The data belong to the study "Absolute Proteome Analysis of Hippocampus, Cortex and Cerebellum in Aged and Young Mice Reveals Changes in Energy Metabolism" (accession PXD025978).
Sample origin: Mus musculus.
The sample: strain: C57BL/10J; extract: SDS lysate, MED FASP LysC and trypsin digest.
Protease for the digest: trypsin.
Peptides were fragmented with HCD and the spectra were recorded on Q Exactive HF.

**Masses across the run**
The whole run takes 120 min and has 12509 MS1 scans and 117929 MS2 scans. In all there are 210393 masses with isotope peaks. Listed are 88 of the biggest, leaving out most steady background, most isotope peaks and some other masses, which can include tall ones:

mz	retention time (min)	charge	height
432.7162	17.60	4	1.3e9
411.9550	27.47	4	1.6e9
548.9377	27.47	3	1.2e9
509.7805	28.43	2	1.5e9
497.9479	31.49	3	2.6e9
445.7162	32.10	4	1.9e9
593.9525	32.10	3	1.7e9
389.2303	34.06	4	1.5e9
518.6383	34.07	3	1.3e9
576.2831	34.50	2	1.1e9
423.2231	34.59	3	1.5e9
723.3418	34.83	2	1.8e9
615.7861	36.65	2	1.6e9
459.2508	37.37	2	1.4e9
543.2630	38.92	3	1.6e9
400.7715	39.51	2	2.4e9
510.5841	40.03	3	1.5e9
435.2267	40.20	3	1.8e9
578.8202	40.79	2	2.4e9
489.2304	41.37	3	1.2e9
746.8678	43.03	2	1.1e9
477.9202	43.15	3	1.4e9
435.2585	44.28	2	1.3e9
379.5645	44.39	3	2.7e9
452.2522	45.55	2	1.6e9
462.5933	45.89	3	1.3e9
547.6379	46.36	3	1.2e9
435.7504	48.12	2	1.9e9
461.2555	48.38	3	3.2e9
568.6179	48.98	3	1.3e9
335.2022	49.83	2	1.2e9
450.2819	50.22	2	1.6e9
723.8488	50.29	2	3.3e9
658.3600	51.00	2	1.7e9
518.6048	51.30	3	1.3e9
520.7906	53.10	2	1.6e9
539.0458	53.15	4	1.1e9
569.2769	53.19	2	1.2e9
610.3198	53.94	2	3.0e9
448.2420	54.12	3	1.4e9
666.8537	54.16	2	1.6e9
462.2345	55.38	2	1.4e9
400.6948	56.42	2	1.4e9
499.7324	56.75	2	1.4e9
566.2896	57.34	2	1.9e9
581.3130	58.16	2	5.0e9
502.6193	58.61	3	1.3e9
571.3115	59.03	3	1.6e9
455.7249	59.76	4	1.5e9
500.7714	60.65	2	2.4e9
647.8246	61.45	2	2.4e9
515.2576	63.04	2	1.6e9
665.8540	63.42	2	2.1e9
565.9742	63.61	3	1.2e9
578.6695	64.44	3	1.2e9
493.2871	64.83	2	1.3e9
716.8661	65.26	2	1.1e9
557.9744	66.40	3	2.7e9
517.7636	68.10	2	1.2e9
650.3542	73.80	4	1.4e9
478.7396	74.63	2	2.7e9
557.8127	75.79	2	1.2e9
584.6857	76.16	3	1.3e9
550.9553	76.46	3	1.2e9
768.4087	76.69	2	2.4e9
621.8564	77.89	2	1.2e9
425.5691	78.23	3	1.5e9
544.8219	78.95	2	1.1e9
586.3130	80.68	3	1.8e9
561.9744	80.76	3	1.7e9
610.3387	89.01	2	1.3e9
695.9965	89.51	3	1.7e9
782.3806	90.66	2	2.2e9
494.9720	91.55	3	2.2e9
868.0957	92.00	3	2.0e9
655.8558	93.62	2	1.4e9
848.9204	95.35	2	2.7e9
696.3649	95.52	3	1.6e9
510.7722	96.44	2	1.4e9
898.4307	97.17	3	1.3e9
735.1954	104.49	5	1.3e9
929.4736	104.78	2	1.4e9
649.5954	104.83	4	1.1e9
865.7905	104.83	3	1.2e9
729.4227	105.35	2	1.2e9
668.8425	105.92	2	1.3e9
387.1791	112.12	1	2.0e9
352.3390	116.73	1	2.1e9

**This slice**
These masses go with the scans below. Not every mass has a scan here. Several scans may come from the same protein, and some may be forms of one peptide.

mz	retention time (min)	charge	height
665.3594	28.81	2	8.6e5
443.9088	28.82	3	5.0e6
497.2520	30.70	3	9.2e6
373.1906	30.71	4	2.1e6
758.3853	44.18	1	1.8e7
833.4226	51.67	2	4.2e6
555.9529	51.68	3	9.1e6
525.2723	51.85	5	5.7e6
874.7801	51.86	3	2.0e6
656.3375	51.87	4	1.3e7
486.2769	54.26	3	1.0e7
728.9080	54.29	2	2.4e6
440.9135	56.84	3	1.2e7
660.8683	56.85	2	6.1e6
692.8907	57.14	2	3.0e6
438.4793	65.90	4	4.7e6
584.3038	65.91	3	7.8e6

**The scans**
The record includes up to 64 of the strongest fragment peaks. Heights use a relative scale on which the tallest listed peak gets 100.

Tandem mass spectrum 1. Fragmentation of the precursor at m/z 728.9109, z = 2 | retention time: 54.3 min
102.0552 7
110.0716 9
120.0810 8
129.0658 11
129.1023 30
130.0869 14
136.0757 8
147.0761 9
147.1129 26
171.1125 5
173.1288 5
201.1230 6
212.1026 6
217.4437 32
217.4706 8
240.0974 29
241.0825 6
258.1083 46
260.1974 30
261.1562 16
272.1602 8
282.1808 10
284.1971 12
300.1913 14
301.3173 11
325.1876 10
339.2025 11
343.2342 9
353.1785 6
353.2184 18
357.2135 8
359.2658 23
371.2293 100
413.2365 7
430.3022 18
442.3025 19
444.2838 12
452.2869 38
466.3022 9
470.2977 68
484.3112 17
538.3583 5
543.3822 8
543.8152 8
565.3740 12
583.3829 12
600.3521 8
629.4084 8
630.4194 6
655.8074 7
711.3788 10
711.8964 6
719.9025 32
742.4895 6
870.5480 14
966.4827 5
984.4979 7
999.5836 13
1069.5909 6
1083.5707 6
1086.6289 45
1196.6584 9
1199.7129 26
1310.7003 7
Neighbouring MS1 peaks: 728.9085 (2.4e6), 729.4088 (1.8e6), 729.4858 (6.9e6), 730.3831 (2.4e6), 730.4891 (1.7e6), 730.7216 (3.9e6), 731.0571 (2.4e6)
Proposed peptide: EQISEQLRVLNK, almost certain
Fragment matches: 258.1083 b2, 1086.6289 y9, 719.9025 p-H2O²⁺, 129.1023 y1-H2O, 240.0974 b2-H2O, 1199.7129 y10, 147.1129 y1, 261.1562 y2, 870.5480 y7, 130.0869 y1-NH3, 999.5836 y8, 1196.6584 b10, 629.4084 y5, 600.3521 y10²⁺, 357.2135 y3-NH3, 543.8152 y9²⁺, 102.0552 a1, 1310.7003 b11, 984.4979 b8, 241.0825 b2-NH3, 353.1785 b3-H2O, 1069.5909 y9-NH3, 742.4895 y6, 1083.5707 b9, 966.4827 b8-H2O

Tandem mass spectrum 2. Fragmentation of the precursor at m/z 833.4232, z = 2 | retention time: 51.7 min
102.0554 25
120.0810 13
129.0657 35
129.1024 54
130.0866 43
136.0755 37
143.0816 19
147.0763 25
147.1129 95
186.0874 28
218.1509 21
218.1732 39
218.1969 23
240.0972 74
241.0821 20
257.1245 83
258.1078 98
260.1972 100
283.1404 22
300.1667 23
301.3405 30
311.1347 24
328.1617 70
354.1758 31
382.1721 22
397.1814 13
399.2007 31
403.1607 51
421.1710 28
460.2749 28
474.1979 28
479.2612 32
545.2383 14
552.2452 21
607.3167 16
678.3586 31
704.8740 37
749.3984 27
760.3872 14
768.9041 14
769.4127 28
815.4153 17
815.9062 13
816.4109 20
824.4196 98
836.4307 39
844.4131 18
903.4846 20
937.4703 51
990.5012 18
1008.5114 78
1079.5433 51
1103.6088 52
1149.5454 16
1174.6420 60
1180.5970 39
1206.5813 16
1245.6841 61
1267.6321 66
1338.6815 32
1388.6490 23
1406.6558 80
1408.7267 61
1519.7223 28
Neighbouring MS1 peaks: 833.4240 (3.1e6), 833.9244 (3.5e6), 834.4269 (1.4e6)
Proposed peptide: EQYAASLARSEAELK, almost certain
Fragment matches: 260.1972 y2, 824.4196 p-H2O²⁺, 258.1078 b2, 147.1129 y1, 1406.6558 b13, 240.0972 b2-H2O, 1245.6841 y12, 1408.7267 y13, 1174.6420 y11, 129.1024 y1-H2O, 1103.6088 y10, 403.1607 b3-H2O, 130.0866 y1-NH3, 704.8740 y13²⁺, 136.0755 Y immonium, 460.2749 y4, 421.1710 b3, 1519.7223 b14, 474.1979 b4-H2O, 102.0554 a1, 1388.6490 b13-H2O, 241.0821 b2-NH3, 903.4846 y8, 143.0816 int. AA, 990.5012 b9, 815.4153 y7-NH3, 1206.5813 b11, 768.9041 y14²⁺, 545.2383 b5-H2O

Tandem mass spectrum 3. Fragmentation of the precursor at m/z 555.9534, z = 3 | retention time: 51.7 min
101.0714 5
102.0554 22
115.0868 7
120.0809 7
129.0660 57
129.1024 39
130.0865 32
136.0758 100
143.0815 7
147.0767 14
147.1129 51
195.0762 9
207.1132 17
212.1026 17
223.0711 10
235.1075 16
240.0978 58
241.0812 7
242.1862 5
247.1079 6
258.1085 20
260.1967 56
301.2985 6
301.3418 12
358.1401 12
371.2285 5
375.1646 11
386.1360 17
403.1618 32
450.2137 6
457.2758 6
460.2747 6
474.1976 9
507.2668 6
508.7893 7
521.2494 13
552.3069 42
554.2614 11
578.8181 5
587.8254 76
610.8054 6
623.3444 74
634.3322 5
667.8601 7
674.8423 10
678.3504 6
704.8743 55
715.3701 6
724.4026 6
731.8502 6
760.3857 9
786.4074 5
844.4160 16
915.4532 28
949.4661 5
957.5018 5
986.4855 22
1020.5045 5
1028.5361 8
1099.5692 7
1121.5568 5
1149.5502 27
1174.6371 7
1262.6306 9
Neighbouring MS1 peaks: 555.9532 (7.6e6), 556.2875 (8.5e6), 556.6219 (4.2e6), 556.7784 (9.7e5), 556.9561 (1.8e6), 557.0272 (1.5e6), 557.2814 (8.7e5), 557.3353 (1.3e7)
Same neutral mass as scan 2, at another charge and at about the same time. Recurring here: scan 2's b2, y1, y2, y4, y11 and y13²⁺.
Proposed peptide: EQYAASLARSEAELK, almost certain
Fragment matches: 136.0758 Y immonium, 587.8254 y11²⁺, 623.3444 y12²⁺, 240.0978 b2-H2O, 260.1967 y2, 704.8743 y13²⁺, 147.1129 y1, 552.3069 y10²⁺, 129.1024 y1-H2O, 130.0865 y1-NH3, 403.1618 b3-H2O, 102.0554 a1, 258.1085 b2, 207.1132 int. YA-CO, 235.1075 int. YA, 474.1976 b4-H2O, 508.7893 y9²⁺, 1174.6371 y11, 143.0815 int. AA, 241.0812 b2-NH3, 115.0868 int. AA-CO, 460.2747 y4, 578.8181 y11-H2O²⁺, 242.1862 y2-H2O, 371.2285 y3-H2O, 101.0714 Q immonium

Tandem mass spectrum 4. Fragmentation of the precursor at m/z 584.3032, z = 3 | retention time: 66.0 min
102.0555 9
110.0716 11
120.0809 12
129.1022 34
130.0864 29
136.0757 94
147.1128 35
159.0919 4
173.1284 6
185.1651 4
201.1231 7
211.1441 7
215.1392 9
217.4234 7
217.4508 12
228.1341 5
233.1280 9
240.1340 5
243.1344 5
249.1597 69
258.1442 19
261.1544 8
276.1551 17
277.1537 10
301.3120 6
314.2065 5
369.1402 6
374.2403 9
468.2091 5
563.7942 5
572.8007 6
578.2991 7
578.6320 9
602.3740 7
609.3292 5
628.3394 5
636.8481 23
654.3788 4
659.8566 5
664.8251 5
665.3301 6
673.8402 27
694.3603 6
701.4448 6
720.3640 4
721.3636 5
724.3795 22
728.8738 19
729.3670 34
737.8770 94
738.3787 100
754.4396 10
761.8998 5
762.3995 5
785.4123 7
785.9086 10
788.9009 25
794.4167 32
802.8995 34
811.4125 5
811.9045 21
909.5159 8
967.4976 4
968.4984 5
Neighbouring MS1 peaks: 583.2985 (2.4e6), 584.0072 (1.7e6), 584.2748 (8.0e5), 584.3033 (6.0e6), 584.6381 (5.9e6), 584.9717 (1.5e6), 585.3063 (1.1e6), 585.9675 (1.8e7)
Proposed peptide: YISDALRRLEEEEK, almost certain
Fragment matches: 738.3787 b12²⁺, 737.8770 y12²⁺, 136.0757 Y immonium, 249.1597 a2, 147.1128 y1, 129.1022 y1-H2O, 729.3670 b12-H2O²⁺, 802.8995 b13²⁺, 794.4167 y13²⁺, 130.0864 y1-NH3, 636.8481 y10²⁺, 258.1442 y2-H2O, 728.8738 y12-H2O²⁺, 276.1551 y2, 785.9086 y13-NH3²⁺, 277.1537 b2, 102.0555 E immonium, 578.6320 p-NH3³⁺, 215.1392 int. LE-CO, 785.4123 y13-H2O²⁺, 201.1231 int. IS, 578.2991 p-H2O³⁺, 694.3603 y11²⁺, 173.1284 int. IS-CO, 609.3292 b10²⁺, 243.1344 int. LE, 628.3394 y10-NH3²⁺

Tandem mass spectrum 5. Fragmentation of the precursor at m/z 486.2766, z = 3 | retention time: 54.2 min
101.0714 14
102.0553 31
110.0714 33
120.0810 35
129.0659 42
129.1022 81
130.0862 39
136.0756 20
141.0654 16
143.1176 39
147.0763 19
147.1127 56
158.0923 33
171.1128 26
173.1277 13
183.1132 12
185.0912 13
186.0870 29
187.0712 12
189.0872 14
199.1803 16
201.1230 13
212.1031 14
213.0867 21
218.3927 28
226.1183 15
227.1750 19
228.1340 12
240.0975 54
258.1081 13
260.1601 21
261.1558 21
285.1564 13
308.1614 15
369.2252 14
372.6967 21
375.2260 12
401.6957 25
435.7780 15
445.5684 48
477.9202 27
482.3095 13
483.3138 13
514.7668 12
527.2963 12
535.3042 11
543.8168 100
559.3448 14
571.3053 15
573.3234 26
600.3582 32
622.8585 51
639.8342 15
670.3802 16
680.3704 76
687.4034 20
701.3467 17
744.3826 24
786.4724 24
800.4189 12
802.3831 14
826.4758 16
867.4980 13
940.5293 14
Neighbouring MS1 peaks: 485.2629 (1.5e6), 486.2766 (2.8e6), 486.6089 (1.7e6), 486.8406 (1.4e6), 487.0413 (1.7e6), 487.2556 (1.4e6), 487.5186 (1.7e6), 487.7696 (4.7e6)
Same neutral mass as scan 1, at another charge and at about the same time. The peaks in common include scan 1's b2, y1, y2, y9²⁺ and y10²⁺.
Proposed peptide: EQISEQLRVLNK, highly likely
Fragment matches: 543.8168 y9²⁺, 129.1022 y1-H2O, 147.1127 y1, 240.0975 b2-H2O, 130.0862 y1-NH3, 600.3582 y10²⁺, 102.0553 a1, 261.1558 y2, 435.7780 y7²⁺, 101.0714 Q immonium, 258.1081 b2, 527.2963 int. EQLR, 535.3042 y9-NH3²⁺

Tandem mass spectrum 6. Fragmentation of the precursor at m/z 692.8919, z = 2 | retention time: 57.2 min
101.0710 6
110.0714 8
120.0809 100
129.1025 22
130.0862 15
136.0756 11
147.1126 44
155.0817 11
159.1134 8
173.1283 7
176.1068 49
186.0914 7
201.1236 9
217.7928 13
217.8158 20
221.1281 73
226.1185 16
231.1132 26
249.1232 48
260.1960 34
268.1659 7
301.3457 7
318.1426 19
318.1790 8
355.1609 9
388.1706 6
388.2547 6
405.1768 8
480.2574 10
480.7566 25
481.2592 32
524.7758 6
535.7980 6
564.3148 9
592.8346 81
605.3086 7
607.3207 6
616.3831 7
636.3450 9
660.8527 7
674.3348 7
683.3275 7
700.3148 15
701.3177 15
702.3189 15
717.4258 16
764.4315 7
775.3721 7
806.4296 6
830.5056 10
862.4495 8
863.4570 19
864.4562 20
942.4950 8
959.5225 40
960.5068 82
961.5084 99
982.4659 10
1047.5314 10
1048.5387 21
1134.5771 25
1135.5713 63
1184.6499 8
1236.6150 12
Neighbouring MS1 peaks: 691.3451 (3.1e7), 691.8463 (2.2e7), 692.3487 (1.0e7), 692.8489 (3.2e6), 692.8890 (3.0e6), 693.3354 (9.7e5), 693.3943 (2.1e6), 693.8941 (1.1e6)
Proposed peptide: LSPQELTALREK, almost certain
Fragment matches: 592.8346 y10²⁺, 147.1126 y1, 129.1025 y1-H2O, 717.4258 y6, 130.0862 y1-NH3, 830.5056 y7, 636.3450 y11²⁺, 201.1236 b2, 1184.6499 y10, 173.1283 a2, 616.3831 y5, 535.7980 y9-NH3²⁺, 101.0710 Q immonium

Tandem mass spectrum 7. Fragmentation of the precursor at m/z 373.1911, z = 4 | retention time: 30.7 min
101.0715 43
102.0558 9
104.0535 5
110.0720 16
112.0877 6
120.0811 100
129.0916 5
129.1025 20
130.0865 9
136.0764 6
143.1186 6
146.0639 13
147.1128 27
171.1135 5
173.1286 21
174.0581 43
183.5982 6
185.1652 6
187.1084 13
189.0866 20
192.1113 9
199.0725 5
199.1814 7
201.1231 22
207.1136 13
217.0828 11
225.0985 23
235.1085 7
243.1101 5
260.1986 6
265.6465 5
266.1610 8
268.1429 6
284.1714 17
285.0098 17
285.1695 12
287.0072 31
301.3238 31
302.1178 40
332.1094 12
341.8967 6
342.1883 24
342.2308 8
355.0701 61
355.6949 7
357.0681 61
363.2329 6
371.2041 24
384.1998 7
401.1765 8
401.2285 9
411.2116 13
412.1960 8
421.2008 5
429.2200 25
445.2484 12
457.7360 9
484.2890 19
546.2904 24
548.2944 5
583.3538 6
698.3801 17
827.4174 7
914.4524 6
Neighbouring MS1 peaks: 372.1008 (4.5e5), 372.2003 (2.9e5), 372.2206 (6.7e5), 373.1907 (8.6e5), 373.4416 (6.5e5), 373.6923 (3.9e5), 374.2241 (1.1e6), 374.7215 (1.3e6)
Proposed peptide: RQGSFSEDVISHK, almost certain
Fragment matches: 120.0811 F immonium, 101.0715 Q immonium, 147.1128 y1, 429.2200 b4, 342.1883 b3, 371.2041 y3, 129.1025 y1-H2O, 484.2890 y4, 284.1714 y2, 698.3801 y6, 110.0720 H immonium, 411.2116 b4-H2O, 332.1094 int. SED, 285.1695 b2, 457.7360 y8²⁺, 102.0558 E immonium, 401.2285 a4, 130.0865 y1-NH3, 266.1610 y2-H2O, 412.1960 b4-NH3, 827.4174 y7, 914.4524 y8, 583.3538 y5, 112.0877 R-NH3 immonium, 268.1429 b2-NH3

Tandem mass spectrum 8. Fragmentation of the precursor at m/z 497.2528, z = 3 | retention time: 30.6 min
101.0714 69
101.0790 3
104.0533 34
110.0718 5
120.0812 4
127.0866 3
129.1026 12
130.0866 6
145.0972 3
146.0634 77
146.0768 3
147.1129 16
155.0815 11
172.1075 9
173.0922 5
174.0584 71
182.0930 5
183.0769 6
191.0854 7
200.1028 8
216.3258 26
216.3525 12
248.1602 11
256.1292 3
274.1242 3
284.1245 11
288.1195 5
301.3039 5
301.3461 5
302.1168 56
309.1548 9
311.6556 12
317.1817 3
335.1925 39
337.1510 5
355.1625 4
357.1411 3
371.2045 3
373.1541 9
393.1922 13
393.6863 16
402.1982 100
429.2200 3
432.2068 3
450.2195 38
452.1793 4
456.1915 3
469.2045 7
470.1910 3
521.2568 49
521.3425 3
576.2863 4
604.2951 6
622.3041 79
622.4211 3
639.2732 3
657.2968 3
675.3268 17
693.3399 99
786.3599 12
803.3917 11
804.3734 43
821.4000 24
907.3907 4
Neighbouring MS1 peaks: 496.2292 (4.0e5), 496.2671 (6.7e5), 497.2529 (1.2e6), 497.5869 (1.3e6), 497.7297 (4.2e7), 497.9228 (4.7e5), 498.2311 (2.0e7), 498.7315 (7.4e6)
Same neutral mass as scan 7, at another charge and at about the same time. Shared peaks include scan 7's b4, y1 and y3.
Proposed peptide: RQGSFSEDVISHK, highly likely
Fragment matches: 101.0714 Q immonium, 147.1129 y1, 129.1026 y1-H2O, 130.0866 y1-NH3, 110.0718 H immonium, 576.2863 b5, 120.0812 F immonium, 907.3907 b8, 371.2045 y3, 429.2200 b4

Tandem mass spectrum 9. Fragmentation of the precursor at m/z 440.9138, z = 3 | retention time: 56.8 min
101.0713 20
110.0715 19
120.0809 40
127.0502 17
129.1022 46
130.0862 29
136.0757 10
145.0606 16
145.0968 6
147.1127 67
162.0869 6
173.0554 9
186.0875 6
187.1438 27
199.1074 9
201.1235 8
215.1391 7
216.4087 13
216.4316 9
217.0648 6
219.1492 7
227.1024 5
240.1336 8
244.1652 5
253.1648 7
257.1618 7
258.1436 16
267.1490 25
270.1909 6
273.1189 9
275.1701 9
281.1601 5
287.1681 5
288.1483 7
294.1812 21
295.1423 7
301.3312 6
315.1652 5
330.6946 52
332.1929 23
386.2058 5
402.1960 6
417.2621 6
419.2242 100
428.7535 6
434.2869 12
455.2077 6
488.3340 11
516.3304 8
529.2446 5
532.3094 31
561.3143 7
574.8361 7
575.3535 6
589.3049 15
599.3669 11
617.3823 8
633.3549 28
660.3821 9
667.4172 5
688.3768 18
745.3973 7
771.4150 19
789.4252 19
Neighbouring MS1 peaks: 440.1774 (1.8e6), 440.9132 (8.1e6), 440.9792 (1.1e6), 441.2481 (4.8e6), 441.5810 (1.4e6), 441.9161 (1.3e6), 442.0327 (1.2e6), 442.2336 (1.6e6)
Proposed peptide: GDLRFVTISGQK, almost certain
Fragment matches: 419.2242 y4, 147.1127 y1, 129.1022 y1-H2O, 120.0809 F immonium, 532.3094 y5, 130.0862 y1-NH3, 633.3549 y6, 187.1438 int. TI-CO, 332.1929 y3, 101.0713 Q immonium, 771.4150 b7-H2O, 789.4252 b7, 688.3768 b6, 145.0606 a2, 258.1436 a3, 589.3049 b5, 173.0554 b2, 660.3821 a6, 273.1189 int. SGQ, 275.1701 y2, 516.3304 int. LRFV, 201.1235 int. VT, 561.3143 a5, 257.1618 y2-H2O, 574.8361 y10²⁺, 215.1391 int. TI, 402.1960 y4-NH3, 186.0875 int. GQ, 417.2621 int. LRF, 270.1909 int. LR, 315.1652 y3-NH3, 386.2058 int. ISGQ

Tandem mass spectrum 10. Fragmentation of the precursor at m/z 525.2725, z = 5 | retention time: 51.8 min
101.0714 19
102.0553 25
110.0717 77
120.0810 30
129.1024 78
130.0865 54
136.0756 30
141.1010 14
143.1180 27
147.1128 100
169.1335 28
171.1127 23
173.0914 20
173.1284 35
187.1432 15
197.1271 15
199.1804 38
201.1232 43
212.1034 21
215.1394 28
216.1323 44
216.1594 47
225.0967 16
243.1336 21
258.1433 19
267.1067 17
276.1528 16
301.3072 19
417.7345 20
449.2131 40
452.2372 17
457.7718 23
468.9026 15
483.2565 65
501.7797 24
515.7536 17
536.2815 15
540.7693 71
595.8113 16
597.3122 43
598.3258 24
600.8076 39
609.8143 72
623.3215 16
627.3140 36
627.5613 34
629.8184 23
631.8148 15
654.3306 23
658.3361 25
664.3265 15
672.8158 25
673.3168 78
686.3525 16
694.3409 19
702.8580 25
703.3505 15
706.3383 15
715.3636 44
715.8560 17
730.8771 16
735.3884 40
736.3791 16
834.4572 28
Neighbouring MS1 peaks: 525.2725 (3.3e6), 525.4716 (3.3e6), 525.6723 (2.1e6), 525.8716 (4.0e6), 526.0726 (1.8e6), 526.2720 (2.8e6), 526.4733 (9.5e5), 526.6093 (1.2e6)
Proposed peptide: VAEQLRHPASEPNLDLERYQEK, highly likely
Fragment matches: 147.1128 y1, 129.1024 y1-H2O, 110.0717 H immonium, 609.8143 b11²⁺, 540.7693 y8²⁺, 483.2565 y7²⁺, 130.0865 y1-NH3, 715.3636 b13²⁺, 597.3122 y9²⁺, 449.2131 int. ERY, 600.8076 b11-H2O²⁺, 136.0756 Y immonium, 834.4572 b7, 215.1394 int. LE-CO, 143.1180 a2, 102.0553 E immonium, 702.8580 y11²⁺, 658.3361 b12²⁺, 501.7797 b9²⁺, 654.3306 y10²⁺, 171.1127 b2, 212.1034 int. PN, 243.1336 int. LE, 417.7345 b7²⁺, 101.0714 Q immonium, 258.1433 y2-H2O, 694.3409 y11-NH3²⁺, 276.1528 y2

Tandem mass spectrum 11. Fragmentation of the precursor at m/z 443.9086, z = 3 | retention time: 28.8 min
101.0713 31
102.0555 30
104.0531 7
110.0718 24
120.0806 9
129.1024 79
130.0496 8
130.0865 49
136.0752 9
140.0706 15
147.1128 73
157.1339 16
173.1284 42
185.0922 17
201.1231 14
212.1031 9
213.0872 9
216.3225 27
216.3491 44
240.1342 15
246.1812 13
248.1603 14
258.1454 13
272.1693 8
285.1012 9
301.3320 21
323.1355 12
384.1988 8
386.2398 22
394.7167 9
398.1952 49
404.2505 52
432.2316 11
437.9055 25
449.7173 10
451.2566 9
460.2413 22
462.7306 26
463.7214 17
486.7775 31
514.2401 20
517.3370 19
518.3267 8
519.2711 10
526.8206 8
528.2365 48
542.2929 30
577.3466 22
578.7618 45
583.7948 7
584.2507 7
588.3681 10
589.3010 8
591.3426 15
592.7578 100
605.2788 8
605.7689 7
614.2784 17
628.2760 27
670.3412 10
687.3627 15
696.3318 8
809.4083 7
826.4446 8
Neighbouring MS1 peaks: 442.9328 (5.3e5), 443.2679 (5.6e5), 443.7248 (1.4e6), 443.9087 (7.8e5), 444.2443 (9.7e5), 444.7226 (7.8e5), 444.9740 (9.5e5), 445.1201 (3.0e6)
Proposed peptide: QTQALRDELQK, highly likely
Fragment matches: 129.1024 y1-H2O, 147.1128 y1, 130.0865 y1-NH3, 101.0713 a1, 486.7775 y8²⁺, 542.2929 b5, 102.0555 E immonium, 462.7306 b8-H2O²⁺, 437.9055 p-H2O³⁺, 258.1454 y2-NH3, 519.2711 b9-H2O²⁺, 451.2566 y7²⁺, 394.7167 y6²⁺, 212.1031 b2-H2O, 213.0872 b2-NH3, 583.7948 b10-NH3²⁺

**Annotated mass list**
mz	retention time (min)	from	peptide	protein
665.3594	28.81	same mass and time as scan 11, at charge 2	QTQALRDELQK	Macf1
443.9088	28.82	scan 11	QTQALRDELQK	Macf1
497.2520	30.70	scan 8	RQGSFSEDVISHK	Macf1
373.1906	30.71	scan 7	RQGSFSEDVISHK	Macf1
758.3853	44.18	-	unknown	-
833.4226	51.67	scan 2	EQYAASLARSEAELK	Macf1
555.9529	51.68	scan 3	EQYAASLARSEAELK	Macf1
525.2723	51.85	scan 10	VAEQLRHPASEPNLDLERYQEK	Macf1
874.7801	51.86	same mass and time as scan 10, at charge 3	VAEQLRHPASEPNLDLERYQEK	Macf1
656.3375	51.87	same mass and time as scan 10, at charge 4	VAEQLRHPASEPNLDLERYQEK	Macf1
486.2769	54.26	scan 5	EQISEQLRVLNK	Macf1
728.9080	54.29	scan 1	EQISEQLRVLNK	Macf1
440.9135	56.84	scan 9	GDLRFVTISGQK	Macf1
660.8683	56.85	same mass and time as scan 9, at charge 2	GDLRFVTISGQK	Macf1
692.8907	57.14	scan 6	LSPQELTALREK	Macf1
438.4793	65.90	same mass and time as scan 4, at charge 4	YISDALRRLEEEEK	Macf1
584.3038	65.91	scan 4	YISDALRRLEEEEK	Macf1

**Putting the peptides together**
- Scans 1, 2, 3, 4, 5, 6, 7, 8, 9, 10 and 11: 8 peptides of Microtubule-actin cross-linking factor 1, isoforms 1/2/3/4 (Macf1, Q9QXZ0). These scans cover residues 1227-1248, 1405-1418, 1505-1516, 3652-3663, 3823-3848 and 3886-3910 of its 7354 residues.